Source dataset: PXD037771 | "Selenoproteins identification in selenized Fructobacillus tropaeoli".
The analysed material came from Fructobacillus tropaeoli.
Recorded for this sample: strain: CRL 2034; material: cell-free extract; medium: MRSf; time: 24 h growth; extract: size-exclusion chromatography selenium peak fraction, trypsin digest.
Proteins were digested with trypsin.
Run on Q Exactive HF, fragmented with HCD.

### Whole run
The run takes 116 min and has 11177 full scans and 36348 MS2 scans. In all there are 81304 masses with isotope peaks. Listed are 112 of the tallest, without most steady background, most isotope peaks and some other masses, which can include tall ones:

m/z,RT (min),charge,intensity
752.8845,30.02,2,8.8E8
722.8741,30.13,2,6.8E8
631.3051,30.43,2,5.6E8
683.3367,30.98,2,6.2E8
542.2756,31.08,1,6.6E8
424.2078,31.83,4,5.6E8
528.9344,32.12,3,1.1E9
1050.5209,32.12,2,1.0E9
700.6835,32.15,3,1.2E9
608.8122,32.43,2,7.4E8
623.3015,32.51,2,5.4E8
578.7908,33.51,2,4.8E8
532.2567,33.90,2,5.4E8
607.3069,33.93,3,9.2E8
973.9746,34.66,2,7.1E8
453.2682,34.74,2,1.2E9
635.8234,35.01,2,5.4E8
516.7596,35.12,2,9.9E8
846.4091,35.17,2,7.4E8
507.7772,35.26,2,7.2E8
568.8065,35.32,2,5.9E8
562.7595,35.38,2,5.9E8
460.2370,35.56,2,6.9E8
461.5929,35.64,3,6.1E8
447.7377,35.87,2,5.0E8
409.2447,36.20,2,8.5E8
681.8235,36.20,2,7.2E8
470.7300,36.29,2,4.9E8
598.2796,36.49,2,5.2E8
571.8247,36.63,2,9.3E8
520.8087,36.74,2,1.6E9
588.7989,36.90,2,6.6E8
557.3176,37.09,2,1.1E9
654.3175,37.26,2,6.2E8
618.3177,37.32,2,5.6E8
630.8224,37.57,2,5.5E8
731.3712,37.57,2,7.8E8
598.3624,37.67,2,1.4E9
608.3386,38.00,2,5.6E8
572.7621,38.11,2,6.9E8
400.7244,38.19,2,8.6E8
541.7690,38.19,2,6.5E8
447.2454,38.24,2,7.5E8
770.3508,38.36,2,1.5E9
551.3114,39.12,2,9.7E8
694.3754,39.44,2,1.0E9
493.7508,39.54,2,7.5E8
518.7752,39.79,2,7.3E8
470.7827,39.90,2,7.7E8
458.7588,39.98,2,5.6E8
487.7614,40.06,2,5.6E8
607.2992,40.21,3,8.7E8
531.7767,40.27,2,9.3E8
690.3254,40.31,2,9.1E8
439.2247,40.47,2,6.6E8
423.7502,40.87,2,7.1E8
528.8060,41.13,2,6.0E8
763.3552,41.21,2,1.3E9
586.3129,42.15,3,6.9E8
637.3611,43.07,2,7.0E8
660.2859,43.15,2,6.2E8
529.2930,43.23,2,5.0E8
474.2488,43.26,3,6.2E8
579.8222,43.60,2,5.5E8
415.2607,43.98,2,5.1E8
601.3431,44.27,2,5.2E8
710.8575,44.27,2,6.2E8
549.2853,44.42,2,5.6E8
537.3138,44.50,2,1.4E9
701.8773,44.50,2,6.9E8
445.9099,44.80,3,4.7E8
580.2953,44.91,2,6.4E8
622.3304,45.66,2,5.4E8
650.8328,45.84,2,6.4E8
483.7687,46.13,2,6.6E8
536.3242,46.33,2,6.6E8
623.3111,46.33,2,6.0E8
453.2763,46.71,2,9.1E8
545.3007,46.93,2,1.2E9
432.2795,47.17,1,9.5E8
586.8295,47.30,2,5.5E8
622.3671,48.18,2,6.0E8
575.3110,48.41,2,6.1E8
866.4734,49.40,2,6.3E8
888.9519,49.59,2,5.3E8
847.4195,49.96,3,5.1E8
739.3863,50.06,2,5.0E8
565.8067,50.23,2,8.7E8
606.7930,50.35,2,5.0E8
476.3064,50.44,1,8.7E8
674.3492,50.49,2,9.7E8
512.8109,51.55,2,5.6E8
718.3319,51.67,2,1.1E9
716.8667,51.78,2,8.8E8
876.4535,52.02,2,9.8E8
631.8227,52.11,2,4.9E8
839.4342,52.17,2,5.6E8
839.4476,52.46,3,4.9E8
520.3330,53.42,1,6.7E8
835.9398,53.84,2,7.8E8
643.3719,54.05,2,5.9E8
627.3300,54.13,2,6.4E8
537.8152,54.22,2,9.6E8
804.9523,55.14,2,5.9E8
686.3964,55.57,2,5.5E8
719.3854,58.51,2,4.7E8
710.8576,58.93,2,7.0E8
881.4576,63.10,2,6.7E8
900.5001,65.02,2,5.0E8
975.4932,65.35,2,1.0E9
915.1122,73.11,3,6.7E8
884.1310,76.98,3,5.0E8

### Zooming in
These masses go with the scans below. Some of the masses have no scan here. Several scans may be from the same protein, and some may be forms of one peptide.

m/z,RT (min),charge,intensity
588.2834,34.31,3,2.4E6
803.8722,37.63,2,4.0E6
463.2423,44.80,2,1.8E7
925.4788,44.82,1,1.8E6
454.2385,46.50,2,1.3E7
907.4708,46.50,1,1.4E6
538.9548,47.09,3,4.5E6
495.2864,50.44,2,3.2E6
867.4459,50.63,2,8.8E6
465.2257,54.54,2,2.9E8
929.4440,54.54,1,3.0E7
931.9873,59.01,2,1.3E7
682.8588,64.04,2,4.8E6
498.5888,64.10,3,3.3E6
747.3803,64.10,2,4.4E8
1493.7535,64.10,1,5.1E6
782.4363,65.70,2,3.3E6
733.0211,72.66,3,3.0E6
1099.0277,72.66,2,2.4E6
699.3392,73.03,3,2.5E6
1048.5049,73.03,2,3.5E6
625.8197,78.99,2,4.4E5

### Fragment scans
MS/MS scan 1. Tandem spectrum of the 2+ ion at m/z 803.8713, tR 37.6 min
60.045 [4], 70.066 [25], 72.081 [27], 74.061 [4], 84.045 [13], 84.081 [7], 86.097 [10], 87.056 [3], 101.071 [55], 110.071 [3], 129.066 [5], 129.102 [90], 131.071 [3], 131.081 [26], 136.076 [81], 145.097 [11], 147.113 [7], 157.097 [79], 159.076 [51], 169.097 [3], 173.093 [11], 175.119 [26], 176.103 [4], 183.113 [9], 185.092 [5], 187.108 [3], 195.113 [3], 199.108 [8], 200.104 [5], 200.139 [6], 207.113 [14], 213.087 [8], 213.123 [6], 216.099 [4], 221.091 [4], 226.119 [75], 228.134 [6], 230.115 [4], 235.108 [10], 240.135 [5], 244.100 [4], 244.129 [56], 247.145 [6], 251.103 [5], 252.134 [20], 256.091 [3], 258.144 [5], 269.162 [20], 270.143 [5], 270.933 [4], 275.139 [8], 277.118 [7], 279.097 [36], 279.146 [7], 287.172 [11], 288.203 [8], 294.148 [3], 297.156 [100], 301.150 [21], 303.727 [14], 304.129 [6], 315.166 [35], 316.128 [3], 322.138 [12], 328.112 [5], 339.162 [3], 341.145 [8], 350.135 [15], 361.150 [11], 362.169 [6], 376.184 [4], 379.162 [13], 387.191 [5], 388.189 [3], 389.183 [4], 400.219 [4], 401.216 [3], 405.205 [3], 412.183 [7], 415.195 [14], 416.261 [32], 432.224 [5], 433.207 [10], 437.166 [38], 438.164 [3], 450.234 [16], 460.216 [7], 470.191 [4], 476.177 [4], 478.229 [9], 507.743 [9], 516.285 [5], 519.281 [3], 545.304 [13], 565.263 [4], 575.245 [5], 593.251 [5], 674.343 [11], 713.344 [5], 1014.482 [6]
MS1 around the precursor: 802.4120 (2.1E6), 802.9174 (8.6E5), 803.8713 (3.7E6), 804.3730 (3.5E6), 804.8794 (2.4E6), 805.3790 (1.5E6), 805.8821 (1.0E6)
Marked peaks:
imm S: 60.045
imm P: 70.066
imm V: 72.081
imm E-H2O: 84.045
imm L/I: 86.097
imm Q: 101.071
int GA: 129.066
a2: 129.102
int SA-CO: 131.081
imm Y: 136.076
b2: 157.097
int SA: 159.076
int VS-H2O: 169.097
y1: 175.119
int DP-CO: 185.092
int VS: 187.108
int AY-CO: 207.113
int DP: 213.087
b3-H2O: 226.119
int AY: 235.108
int VSA-H2O: 240.135
b3: 244.129
int YD-CO: 251.103
int VSA: 258.144
int YD: 279.097
a4: 287.172
y2: 288.203
b4-H2O: 297.156
int SAY-H2O: 304.129
b4: 315.166
int SAY: 322.138
int DPD: 328.112
int PDQ: 341.145
int AYD: 350.135
y4: 416.261
int SAYD: 437.166
a5: 450.234
b5-H2O: 460.216
int PDQE: 470.191
b5: 478.229
y9++: 507.743
y5: 545.304
y10++: 565.263
b6-H2O: 575.245
b6: 593.251
y6: 674.343
y9: 1014.482
Candidate: GVSAYDPDQEEGAIR [very high, 99%]

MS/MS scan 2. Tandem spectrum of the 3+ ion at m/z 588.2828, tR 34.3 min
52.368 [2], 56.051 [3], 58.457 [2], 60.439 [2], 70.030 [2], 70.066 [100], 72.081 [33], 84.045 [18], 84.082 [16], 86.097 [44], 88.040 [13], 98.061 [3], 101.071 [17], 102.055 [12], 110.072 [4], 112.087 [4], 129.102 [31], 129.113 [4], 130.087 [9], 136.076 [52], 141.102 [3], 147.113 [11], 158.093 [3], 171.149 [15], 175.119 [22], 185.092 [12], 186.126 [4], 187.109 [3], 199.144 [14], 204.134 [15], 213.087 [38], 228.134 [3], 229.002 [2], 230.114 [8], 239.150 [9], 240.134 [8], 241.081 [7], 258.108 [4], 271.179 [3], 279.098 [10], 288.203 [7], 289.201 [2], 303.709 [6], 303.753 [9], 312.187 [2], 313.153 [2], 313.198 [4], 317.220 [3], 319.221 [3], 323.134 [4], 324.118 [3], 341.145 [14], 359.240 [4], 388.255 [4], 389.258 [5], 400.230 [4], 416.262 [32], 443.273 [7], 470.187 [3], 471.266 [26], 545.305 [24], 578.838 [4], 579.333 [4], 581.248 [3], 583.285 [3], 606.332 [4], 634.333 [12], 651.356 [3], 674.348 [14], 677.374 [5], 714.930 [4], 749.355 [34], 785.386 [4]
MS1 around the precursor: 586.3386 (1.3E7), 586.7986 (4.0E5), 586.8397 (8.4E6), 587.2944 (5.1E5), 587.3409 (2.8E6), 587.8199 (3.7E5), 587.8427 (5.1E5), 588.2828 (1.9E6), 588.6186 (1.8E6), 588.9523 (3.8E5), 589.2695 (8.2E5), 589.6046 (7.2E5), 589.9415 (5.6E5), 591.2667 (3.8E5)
Against scan 1, the neutral mass is about 156.10 Da heavier. Shared peaks include that scan's y1, y2, y4, y5 and y6. Moved by the same mass: that scan's b2 to 313.198 (b3 here), b3 to 400.230 (b4 here), b4 to 471.266 (b5 here), b5 to 634.333 (b6 here), b6 to 749.355 (b7 here).
Marked peaks:
imm P: 70.066
imm V: 72.081
imm E-H2O: 84.045
imm L/I: 86.097
imm D: 88.040
imm Q: 101.071
imm E: 102.055
imm R-NH3: 112.087
a1: 129.113
imm Y: 136.076
y1-NH3: 158.093
y1: 175.119
int DP-CO: 185.092
int VS: 187.109
int DP: 213.087
int QE-CO: 230.114
int QE: 258.108
y2-NH3: 271.179
int YD: 279.098
y2: 288.203
b3: 313.198
int PDQ: 341.145
y3: 359.240
b4: 400.230
y4: 416.262
a5: 443.273
int PDQE: 470.187
b5: 471.266
y5: 545.305
a6: 606.332
b6: 634.333
y6: 674.348
b7: 749.355
y7-NH3: 785.386
Candidate: RGVSAYDPDQEEGAIR [very high, 99%]

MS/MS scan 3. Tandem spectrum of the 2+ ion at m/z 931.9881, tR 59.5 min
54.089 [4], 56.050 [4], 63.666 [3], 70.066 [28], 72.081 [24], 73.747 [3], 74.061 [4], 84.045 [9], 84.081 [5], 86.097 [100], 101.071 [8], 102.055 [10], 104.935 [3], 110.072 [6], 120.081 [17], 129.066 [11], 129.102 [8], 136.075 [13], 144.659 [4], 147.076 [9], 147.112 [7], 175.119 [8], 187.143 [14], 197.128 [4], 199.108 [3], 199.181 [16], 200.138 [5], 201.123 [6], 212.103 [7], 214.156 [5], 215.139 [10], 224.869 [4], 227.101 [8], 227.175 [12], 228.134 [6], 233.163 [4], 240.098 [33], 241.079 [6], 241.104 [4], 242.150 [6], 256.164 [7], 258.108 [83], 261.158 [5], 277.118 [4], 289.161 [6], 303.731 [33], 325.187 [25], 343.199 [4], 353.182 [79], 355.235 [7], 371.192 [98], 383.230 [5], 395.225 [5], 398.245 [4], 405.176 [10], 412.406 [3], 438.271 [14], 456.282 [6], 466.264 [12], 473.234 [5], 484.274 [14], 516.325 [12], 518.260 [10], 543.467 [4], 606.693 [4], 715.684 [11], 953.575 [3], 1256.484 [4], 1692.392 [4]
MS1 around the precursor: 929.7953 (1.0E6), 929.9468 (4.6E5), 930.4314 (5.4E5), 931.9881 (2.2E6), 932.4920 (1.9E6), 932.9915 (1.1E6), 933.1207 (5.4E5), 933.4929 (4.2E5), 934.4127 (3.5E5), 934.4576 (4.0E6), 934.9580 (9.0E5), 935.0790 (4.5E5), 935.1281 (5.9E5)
Marked peaks:
imm P: 70.066
imm V: 72.081
imm E-H2O: 84.045
imm K-NH3: 84.081
imm L/I: 86.097
imm Q: 101.071
a1: 102.055
imm F: 120.081
y1: 175.119
int PE-CO: 199.108
int LI-CO: 199.181
int QL-CO: 214.156
int PE: 227.101
int LI: 227.175
int IF-CO: 233.163
b2-H2O: 240.098
b2-NH3: 241.079
int QL: 242.150
b2: 258.108
int IF: 261.158
y2: 289.161
a3: 343.199
b3-H2O: 353.182
int QLI: 355.235
b3: 371.192
a4: 456.282
b4-H2O: 466.264
b4: 484.274
y4: 516.325
Candidate: EQLIFPEIDFDKVNR [high, 90%]

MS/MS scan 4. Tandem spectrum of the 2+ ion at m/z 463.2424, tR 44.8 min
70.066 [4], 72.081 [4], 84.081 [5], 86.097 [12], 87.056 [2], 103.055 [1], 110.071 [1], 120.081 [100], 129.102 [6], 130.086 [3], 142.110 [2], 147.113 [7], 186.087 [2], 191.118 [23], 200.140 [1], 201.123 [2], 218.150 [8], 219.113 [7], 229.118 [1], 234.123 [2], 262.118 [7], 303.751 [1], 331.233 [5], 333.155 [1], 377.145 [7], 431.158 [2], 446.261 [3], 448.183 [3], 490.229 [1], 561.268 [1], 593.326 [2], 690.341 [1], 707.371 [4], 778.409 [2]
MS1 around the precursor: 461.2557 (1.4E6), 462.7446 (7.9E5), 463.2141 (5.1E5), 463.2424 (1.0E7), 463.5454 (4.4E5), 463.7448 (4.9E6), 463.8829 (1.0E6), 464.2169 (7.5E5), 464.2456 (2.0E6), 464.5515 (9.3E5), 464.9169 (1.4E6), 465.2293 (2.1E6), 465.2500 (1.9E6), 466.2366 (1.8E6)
Marked peaks:
imm K-NH3: 84.081
imm L/I: 86.097
imm N: 87.056
imm F: 120.081
y1-H2O: 129.102
y1-NH3: 130.086
y1: 147.113
int AN: 186.087
a2: 191.118
y2-H2O: 200.140
y2-NH3: 201.123
y2: 218.150
b2: 219.113
int DI: 229.118
int NF-CO: 234.123
int NF: 262.118
y3: 331.233
b3: 333.155
int NFD: 377.145
y4: 446.261
int ANFD: 448.183
int NFDI: 490.229
y5: 593.326
y6-NH3: 690.341
y6: 707.371
y7: 778.409
Candidate: FANFDIAK [very high, 99%]

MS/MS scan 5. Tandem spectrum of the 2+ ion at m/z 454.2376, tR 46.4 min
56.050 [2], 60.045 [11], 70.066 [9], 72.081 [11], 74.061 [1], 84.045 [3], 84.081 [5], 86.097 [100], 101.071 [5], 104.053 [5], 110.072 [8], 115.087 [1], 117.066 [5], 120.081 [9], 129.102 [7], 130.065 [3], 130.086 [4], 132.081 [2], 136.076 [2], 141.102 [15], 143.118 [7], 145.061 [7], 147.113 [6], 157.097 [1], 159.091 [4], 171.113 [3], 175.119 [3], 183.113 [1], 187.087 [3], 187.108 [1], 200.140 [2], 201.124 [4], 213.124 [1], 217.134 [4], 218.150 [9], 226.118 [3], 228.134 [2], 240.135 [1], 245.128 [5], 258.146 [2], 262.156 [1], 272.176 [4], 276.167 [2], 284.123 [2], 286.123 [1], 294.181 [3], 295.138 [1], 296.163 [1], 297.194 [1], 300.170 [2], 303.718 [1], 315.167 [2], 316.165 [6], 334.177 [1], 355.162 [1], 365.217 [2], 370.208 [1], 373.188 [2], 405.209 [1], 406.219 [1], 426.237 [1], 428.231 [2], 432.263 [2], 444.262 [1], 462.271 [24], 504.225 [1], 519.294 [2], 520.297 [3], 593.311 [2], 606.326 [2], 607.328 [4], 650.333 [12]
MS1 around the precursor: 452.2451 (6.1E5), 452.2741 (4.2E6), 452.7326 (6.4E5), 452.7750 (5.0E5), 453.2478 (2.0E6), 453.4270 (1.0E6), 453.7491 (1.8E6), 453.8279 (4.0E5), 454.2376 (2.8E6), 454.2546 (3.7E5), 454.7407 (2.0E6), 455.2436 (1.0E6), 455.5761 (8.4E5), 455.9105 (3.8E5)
Marked peaks:
a1: 60.045
imm P: 70.066
imm K-NH3: 84.081
imm L/I: 86.097
imm M: 104.053
a2: 117.066
imm F: 120.081
y1-H2O: 129.102
y1-NH3: 130.086
int GL-CO: 143.118
b2: 145.061
y1: 147.113
int GL: 171.113
y2-H2O: 200.140
y2-NH3: 201.124
int PF-CO: 217.134
y2: 218.150
int GLG: 228.134
b3-H2O: 240.135
int PF: 245.128
b3: 258.146
int GMP: 286.123
b4: 315.167
int PFA: 316.165
y3: 365.217
y4-H2O: 444.262
y4: 462.271
y5: 593.311
y6: 650.333
Candidate: SGLGMPFAK [very high, 99%]

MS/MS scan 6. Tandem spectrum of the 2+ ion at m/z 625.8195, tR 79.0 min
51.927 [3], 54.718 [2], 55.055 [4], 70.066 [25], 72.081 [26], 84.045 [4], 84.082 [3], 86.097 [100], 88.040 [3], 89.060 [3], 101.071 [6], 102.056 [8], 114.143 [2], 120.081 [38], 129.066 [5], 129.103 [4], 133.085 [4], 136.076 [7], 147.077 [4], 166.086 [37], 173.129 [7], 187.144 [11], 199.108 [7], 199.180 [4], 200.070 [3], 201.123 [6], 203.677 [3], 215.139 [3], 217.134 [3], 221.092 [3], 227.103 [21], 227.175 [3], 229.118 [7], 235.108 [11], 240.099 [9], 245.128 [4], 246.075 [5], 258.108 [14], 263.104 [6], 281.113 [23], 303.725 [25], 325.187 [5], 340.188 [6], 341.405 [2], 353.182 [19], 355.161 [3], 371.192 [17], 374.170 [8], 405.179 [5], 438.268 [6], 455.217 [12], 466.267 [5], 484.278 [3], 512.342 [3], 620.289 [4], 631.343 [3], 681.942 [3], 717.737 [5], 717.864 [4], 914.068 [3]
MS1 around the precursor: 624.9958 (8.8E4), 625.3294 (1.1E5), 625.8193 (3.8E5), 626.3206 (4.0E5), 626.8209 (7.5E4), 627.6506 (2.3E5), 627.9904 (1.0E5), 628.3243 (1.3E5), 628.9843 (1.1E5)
Relative to scan 3, this peptide measures about 612.34 Da lighter. Shared peaks include scan 3's b2, b3 and b4.
Marked peaks:
imm P: 70.066
imm E-H2O: 84.045
imm L/I: 86.097
imm D: 88.040
imm Q: 101.071
a1: 102.056
imm F: 120.081
y1: 166.086
int PE-CO: 199.108
int LI-CO: 199.180
int ID-CO: 201.123
int FP-CO: 217.134
int PE: 227.103
int LI: 227.175
int ID: 229.118
b2-H2O: 240.099
int FP: 245.128
b2: 258.108
y2-H2O: 263.104
y2: 281.113
int PEI: 340.188
b3-H2O: 353.182
b3: 371.192
int FPE: 374.170
int PEID: 455.217
b4-H2O: 466.267
b4: 484.278
y5: 620.289
b5: 631.343
Candidate: EQLIFPEIDF [very high, 99%]

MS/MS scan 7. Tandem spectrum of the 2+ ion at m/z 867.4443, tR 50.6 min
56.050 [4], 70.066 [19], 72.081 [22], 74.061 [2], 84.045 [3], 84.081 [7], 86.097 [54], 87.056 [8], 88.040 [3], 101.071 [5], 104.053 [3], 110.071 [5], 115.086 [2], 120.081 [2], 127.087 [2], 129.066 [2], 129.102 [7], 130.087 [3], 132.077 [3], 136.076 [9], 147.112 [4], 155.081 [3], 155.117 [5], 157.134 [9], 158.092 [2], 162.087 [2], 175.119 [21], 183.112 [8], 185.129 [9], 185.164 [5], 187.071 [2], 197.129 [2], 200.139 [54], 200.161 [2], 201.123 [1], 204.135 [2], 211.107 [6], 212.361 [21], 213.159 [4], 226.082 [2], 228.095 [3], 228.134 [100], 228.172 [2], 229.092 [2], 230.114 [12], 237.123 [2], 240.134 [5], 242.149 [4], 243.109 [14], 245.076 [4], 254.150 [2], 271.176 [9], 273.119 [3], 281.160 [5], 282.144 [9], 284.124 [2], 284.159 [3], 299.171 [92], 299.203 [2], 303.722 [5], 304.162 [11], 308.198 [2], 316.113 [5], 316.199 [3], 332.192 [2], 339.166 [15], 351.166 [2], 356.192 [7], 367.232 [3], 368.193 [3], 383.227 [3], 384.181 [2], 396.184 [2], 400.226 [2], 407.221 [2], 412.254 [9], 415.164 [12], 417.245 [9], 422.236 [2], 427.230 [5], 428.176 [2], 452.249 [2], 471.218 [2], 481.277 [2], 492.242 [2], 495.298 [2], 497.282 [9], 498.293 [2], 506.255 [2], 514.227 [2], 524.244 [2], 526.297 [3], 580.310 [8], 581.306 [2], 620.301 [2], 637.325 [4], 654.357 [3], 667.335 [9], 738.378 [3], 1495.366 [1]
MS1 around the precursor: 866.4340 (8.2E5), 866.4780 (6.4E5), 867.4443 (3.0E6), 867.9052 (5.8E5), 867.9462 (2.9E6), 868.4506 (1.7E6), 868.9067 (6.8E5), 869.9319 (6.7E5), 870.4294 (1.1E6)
Marked peaks:
imm E-H2O: 84.045
imm L/I: 86.097
a1: 87.056
imm D: 88.040
imm Q: 101.071
imm Y: 136.076
int LA-CO: 157.134
y1-NH3: 158.092
y1: 175.119
int LA: 185.129
a2: 200.139
b2-NH3: 211.107
b2: 228.134
int QI: 242.149
int NQ: 243.109
a3: 271.176
int NAS: 273.119
b3-H2O: 281.160
b3-NH3: 282.144
b3: 299.171
y2: 304.162
int LNQ: 356.192
b4: 412.254
y3: 417.245
int ALNQ: 427.230
int NQID: 471.218
b5: 526.297
y4: 580.310
b6-NH3: 637.325
b6: 654.357
y5: 667.335
y6: 738.378
Candidate: NLALNQIDNASYIER [very high, 99%]

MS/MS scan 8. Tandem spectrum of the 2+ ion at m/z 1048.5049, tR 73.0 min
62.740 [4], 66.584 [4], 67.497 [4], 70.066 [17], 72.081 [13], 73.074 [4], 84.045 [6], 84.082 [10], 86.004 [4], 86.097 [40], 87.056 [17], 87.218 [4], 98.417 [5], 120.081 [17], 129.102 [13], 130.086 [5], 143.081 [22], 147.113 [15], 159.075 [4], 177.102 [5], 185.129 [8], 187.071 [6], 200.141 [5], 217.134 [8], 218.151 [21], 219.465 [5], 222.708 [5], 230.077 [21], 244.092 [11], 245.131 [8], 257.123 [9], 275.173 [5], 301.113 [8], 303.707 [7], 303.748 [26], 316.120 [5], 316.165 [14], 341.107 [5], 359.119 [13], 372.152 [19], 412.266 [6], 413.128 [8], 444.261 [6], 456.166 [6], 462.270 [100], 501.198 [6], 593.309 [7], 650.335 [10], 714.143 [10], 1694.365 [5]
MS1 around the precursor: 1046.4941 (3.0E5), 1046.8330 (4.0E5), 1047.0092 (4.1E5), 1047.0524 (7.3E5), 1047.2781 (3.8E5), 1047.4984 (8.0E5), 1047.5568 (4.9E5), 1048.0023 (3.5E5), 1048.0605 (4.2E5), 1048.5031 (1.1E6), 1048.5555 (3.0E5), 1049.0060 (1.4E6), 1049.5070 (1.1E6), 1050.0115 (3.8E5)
Against scan 5, this peptide measures about 1188.53 Da heavier. The peaks in common include scan 5's y1, y2, y4, y5 and y6.
Marked peaks:
imm P: 70.066
imm E-H2O: 84.045
imm K-NH3: 84.082
imm L/I: 86.097
imm N: 87.056
imm F: 120.081
y1-H2O: 129.102
y1-NH3: 130.086
b2: 143.081
y1: 147.113
int EG-CO: 159.075
int EG: 187.071
y2-H2O: 200.141
y2: 218.151
int ND: 230.077
b3: 257.123
int AND: 301.113
int PFA: 316.165
int NDE-H2O: 341.107
int NDE: 359.119
b4: 372.152
y4-H2O: 444.261
y4: 462.270
b5: 501.198
y5: 593.309
y6: 650.335
Candidate: AANDEEGFELLSGLGMPFAK [high, 90%]

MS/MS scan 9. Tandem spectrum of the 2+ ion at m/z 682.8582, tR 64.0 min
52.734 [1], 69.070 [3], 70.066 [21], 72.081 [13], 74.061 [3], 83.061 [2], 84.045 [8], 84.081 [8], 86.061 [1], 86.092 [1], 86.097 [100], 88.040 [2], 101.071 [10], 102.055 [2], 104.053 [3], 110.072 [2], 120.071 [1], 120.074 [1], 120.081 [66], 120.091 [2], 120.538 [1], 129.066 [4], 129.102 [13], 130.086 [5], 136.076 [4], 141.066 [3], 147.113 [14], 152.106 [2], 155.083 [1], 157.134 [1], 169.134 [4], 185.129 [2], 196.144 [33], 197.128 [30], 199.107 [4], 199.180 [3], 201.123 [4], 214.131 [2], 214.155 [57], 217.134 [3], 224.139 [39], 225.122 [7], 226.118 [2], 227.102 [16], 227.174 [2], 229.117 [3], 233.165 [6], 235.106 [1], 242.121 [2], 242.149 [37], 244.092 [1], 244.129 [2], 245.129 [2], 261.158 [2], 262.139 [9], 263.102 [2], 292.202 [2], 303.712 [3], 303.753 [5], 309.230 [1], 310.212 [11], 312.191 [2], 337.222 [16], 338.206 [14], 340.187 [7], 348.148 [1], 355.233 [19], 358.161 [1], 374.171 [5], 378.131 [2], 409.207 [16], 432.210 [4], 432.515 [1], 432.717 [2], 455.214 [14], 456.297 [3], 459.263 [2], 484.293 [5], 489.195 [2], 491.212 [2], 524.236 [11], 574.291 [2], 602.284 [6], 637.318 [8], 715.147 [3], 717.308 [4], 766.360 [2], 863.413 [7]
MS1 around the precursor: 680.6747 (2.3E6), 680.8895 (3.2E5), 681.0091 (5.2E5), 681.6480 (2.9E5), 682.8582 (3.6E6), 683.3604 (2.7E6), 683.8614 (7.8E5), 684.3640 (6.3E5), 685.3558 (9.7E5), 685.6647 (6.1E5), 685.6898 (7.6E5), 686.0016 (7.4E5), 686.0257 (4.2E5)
Marked peaks:
imm P: 70.066
imm E-H2O: 84.045
imm K-NH3: 84.081
imm L/I: 86.097
imm D: 88.040
a1: 101.071
imm E: 102.055
imm F: 120.081
y1-H2O: 129.102
y1-NH3: 130.086
y1: 147.113
int PE-CO: 199.107
int LI-CO: 199.180
int ID-CO: 201.123
a2: 214.155
int FP-CO: 217.134
b2-H2O: 224.139
b2-NH3: 225.122
int PE: 227.102
int LI: 227.174
int ID: 229.117
int IF-CO: 233.165
int DF-CO: 235.106
b2: 242.149
y2-H2O: 244.129
int FP: 245.129
int IF: 261.158
y2: 262.139
int DF: 263.102
b3-H2O: 337.222
b3-NH3: 338.206
int PEI: 340.187
b3: 355.233
int EID: 358.161
int FPE: 374.171
int DFD: 378.131
y3: 409.207
y7++: 432.210
int PEID: 455.214
b4-H2O: 484.293
int IDFD: 491.212
y4: 524.236
int PEIDF: 602.284
y5: 637.318
int PEIDFD: 717.308
y6: 766.360
y7: 863.413
Candidate: QLIFPEIDFDK [very high, 99%]

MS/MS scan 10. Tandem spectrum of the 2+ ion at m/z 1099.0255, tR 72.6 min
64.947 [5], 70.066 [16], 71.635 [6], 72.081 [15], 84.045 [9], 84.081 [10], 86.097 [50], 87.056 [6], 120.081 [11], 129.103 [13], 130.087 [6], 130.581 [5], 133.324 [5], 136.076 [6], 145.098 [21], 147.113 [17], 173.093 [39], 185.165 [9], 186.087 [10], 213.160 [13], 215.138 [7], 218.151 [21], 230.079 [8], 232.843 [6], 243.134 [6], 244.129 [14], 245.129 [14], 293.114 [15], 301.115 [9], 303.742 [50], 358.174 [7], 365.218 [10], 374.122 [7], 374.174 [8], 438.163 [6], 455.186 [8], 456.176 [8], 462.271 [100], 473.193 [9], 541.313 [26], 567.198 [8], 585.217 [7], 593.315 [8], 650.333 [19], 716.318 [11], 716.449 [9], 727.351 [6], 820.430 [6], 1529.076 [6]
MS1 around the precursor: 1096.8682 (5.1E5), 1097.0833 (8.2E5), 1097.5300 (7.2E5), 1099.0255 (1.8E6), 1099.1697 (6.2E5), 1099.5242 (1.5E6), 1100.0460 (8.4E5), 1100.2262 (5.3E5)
Compared with scan 8, this peptide measures about 101.04 Da heavier. Recurring here: that scan's y1, y2, y4, y5 and y6. Moved by the same mass: scan 8's b2 to 244.129 (b3 here), b3 to 358.174 (b4 here), b4 to 473.193 (b5 here).
Marked peaks:
imm P: 70.066
imm E-H2O: 84.045
imm K-NH3: 84.081
imm L/I: 86.097
imm N: 87.056
imm F: 120.081
y1-H2O: 129.103
y1-NH3: 130.087
a2: 145.098
y1: 147.113
b2: 173.093
int AN: 186.087
int EL-CO: 215.138
y2: 218.151
int ND: 230.079
int EL: 243.134
b3: 244.129
int PF: 245.129
int AND: 301.115
b4: 358.174
y3: 365.218
int DEE: 374.122
b5-H2O: 455.186
b5-NH3: 456.176
y4: 462.271
b5: 473.193
b6-NH3: 585.217
y5: 593.315
y6: 650.333
y8: 820.430
Candidate: TAANDEEGFELLSGLGMPFAK [very high, 99%]

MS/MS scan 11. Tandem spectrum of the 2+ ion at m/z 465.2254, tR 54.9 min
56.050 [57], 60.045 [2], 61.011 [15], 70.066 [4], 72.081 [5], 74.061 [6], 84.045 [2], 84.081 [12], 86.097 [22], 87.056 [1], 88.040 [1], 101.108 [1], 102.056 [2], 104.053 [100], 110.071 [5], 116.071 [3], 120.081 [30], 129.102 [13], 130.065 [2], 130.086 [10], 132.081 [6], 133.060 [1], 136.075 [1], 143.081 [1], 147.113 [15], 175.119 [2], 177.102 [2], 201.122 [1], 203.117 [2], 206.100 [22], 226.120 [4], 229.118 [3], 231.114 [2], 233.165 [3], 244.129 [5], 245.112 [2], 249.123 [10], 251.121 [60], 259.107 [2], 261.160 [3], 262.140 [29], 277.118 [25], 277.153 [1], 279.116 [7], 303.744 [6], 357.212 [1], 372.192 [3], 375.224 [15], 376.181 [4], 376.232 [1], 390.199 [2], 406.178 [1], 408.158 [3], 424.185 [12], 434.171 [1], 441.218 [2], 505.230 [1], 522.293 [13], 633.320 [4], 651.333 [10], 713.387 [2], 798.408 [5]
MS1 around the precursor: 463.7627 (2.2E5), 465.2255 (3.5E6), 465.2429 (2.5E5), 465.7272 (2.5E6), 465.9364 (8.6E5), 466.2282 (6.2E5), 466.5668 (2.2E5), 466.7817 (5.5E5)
Marked peaks:
imm E-H2O: 84.045
imm K-NH3: 84.081
imm L/I: 86.097
imm D: 88.040
imm K: 101.108
imm E: 102.056
imm M: 104.053
imm F: 120.081
y1-H2O: 129.102
y1-NH3: 130.086
y1: 147.113
int LD-CO: 201.122
int LD: 229.118
int FL-CO: 233.165
y2-H2O: 244.129
y2-NH3: 245.112
int FE-CO: 249.123
a2: 251.121
int FE-H2O: 259.107
int FL: 261.160
y2: 262.140
int FE: 277.118
b2: 279.116
y3-H2O: 357.212
int EFL-H2O: 372.192
y3: 375.224
int EFL: 390.199
int FEF-H2O: 406.178
b3: 408.158
int FEF: 424.185
int EFLD: 505.230
y4: 522.293
y5-H2O: 633.320
y5: 651.333
y6: 798.408
Candidate: MFEFLDK [very high, 99%]

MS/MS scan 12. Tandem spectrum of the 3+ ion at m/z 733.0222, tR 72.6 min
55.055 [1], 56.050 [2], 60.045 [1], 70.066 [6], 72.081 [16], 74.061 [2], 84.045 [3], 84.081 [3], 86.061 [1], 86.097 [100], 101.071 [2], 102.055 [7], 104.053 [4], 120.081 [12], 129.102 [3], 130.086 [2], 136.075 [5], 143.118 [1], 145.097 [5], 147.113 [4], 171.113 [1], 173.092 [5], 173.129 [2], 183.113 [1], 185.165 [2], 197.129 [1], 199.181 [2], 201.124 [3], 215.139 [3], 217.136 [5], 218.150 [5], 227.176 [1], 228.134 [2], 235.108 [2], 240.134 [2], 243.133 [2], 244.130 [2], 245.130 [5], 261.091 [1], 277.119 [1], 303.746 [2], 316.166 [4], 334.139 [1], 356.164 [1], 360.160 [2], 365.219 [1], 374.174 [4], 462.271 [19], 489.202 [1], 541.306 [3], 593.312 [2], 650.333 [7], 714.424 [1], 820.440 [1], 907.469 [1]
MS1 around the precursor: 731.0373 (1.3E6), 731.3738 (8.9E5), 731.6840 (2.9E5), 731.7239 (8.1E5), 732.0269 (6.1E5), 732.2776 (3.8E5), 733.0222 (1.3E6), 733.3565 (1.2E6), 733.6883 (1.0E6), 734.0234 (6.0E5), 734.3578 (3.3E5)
Same neutral mass as scan 10, at another charge and at about the same time. The peaks in common include that scan's b3, y1, y2, y3, y4, y5, y6 and y8.
Marked peaks:
imm S: 60.045
imm P: 70.066
y1++: 74.061
imm E-H2O: 84.045
imm K-NH3: 84.081
imm L/I: 86.097
imm E: 102.055
imm M: 104.053
imm F: 120.081
y1-H2O: 129.102
y1-NH3: 130.086
int GL-CO: 143.118
a2: 145.097
y1: 147.113
int GL: 171.113
b2: 173.092
y3++: 183.113
int LL-CO: 199.181
y2-NH3: 201.124
int EL-CO: 215.139
y2: 218.150
int LL: 227.176
int GLG: 228.134
int EL: 243.133
b3: 244.130
int PF: 245.130
int FE: 277.119
int PFA: 316.166
int EGF: 334.139
y3: 365.219
y4: 462.271
y5: 593.312
y6: 650.333
y8: 820.440
y9: 907.469
Candidate: TAANDEEGFELLSGLGMPFAK [very high, 99%]

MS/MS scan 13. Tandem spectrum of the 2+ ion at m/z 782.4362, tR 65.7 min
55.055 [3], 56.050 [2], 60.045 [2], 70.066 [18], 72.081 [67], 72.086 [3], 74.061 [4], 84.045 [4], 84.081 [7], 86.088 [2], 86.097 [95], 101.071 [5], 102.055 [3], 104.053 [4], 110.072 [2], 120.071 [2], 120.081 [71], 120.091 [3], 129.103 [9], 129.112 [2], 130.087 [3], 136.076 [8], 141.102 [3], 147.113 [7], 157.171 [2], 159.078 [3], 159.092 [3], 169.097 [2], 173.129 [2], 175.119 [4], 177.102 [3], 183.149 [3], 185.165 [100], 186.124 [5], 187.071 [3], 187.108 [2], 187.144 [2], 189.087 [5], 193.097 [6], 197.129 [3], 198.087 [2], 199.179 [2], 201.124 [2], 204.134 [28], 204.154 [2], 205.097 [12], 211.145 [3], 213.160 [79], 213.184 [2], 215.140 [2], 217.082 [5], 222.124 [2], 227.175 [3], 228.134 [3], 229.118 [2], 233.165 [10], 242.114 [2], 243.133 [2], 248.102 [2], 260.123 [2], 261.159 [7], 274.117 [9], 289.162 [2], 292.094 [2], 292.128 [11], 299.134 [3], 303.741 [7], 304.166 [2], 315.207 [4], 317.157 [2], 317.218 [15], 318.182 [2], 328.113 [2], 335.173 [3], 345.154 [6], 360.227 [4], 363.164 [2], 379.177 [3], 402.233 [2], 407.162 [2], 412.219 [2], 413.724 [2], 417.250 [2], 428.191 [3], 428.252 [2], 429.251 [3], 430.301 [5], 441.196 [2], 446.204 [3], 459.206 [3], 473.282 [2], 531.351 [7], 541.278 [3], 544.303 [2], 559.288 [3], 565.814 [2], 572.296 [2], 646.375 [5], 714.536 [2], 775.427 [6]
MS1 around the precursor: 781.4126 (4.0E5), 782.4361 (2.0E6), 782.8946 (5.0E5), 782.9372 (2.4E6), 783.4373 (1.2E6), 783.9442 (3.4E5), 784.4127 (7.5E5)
Marked peaks:
imm S: 60.045
imm V: 72.081
imm T: 74.061
imm E-H2O: 84.045
imm K-NH3: 84.081
imm L/I: 86.097
imm E: 102.055
imm F: 120.081
y1-H2O: 129.103
y1-NH3: 130.087
y1: 147.113
int SA: 159.078
int FG-CO: 177.102
a2: 185.165
y2-H2O: 186.124
y2-NH3: 187.108
int TI-CO: 187.144
int DT-CO: 189.087
int TI-H2O: 197.129
int LL-CO: 199.179
y2: 204.134
int FG: 205.097
b2: 213.160
int TI: 215.140
int DT: 217.082
int LL: 227.175
int LF-CO: 233.165
int SAT-H2O: 242.114
int IE: 243.133
int SAT: 260.123
int LF: 261.159
int FGS-H2O: 274.117
int FGS: 292.128
y3: 317.218
int LFG: 318.182
b3: 360.227
int FGSA: 363.164
b4: 417.250
y4: 430.301
int TIED: 459.206
y5: 531.351
y6: 646.375
Candidate: VLFGSATIEDTLLGK [very high, 99%]

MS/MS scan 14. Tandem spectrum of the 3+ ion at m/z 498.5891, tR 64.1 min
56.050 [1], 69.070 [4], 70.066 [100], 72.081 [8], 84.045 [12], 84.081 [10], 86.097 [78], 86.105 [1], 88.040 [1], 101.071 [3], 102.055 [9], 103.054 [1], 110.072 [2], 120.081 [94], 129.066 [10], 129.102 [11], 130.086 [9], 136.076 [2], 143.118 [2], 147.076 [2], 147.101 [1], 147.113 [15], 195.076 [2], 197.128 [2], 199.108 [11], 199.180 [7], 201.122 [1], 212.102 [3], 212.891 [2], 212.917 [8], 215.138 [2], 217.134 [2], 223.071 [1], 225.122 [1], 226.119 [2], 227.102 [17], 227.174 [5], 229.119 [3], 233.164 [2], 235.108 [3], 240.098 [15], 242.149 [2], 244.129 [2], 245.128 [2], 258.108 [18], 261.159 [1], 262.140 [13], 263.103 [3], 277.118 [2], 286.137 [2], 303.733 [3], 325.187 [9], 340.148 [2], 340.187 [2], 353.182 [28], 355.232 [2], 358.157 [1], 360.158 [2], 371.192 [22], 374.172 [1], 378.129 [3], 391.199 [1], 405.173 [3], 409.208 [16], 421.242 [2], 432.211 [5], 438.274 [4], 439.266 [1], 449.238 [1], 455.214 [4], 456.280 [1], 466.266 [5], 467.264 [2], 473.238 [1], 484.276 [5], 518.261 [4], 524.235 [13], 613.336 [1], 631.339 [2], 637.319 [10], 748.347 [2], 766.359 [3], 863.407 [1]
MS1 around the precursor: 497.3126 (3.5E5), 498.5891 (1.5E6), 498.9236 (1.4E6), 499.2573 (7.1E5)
Compared with scan 9, the neutral mass is about 129.04 Da heavier. Shared peaks include that scan's y1, y2, y3, y4, y5, y6, y7 and y7++. Shifted by that mass: scan 9's b2 to 371.192 (b3 here), b3 to 484.276 (b4 here).
Marked peaks:
imm P: 70.066
imm E-H2O: 84.045
imm K-NH3: 84.081
imm L/I: 86.097
imm D: 88.040
imm Q: 101.071
a1: 102.055
imm F: 120.081
y1-H2O: 129.102
y1-NH3: 130.086
y1: 147.113
int PE-CO: 199.108
int LI-CO: 199.180
int ID-CO: 201.122
int FP-CO: 217.134
int PE: 227.102
int LI: 227.174
int ID: 229.119
int IF-CO: 233.164
int DF-CO: 235.108
b2-H2O: 240.098
int QL: 242.149
y2-H2O: 244.129
int FP: 245.128
b2: 258.108
int IF: 261.159
y2: 262.140
int DF: 263.103
int PEI: 340.187
b3-H2O: 353.182
int QLI: 355.232
b3: 371.192
int FPE: 374.172
int DFD: 378.129
y3-H2O: 391.199
y3: 409.208
y7++: 432.211
int PEID: 455.214
a4: 456.280
b4-H2O: 466.266
b4: 484.276
y4: 524.235
b5-H2O: 613.336
b5: 631.339
y5: 637.319
y6-H2O: 748.347
y6: 766.359
y7: 863.407
Candidate: EQLIFPEIDFDK [very high, 99%]

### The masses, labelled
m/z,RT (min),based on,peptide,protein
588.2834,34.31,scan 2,RGVSAYDPDQEEGAIR,RNA methyltransferase (A0A3F3HFX0)
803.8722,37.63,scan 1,GVSAYDPDQEEGAIR,RNA methyltransferase (A0A3F3HFX0)
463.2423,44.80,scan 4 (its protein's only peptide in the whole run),FANFDIAK,Riboflavin transporter (A0ABN9YIG0) (rests on one peptide)
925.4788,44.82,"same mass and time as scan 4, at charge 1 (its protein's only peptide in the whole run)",FANFDIAK,Riboflavin transporter (A0ABN9YIG0) (rests on one peptide)
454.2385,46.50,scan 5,SGLGMPFAK,rplE
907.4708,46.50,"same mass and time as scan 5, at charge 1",SGLGMPFAK,rplE
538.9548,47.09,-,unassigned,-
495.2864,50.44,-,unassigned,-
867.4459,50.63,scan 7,NLALNQIDNASYIER,RNA methyltransferase (A0A3F3HFX0)
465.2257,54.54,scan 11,MFEFLDK,rplE
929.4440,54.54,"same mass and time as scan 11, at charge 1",MFEFLDK,rplE
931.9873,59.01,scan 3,EQLIFPEIDFDKVNR,rplE
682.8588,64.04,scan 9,QLIFPEIDFDK,rplE
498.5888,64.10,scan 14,EQLIFPEIDFDK,rplE
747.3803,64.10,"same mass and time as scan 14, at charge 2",EQLIFPEIDFDK,rplE
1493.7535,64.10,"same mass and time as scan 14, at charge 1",EQLIFPEIDFDK,rplE
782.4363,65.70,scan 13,VLFGSATIEDTLLGK,RNA methyltransferase (A0A3F3HFX0)
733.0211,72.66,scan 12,TAANDEEGFELLSGLGMPFAK,rplE
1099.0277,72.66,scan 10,TAANDEEGFELLSGLGMPFAK,rplE
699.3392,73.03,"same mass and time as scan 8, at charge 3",AANDEEGFELLSGLGMPFAK,rplE
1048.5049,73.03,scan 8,AANDEEGFELLSGLGMPFAK,rplE
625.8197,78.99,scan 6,EQLIFPEIDF,rplE

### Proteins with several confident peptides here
- Scans 1, 2, 7 and 13: 4 peptides of RNA methyltransferase (FTRO_0060450, A0A3F3HFX0). These scans cover residues 188-203, 266-280 and 353-367 of its 462 residues.
- Scans 3, 5, 6, 8, 9, 10, 11, 12 and 14: 8 peptides of Large ribosomal subunit protein uL5 (rplE, A0A3F3HBK9). These scans cover residues 97-103, 135-149 and 160-180 of its 180 residues.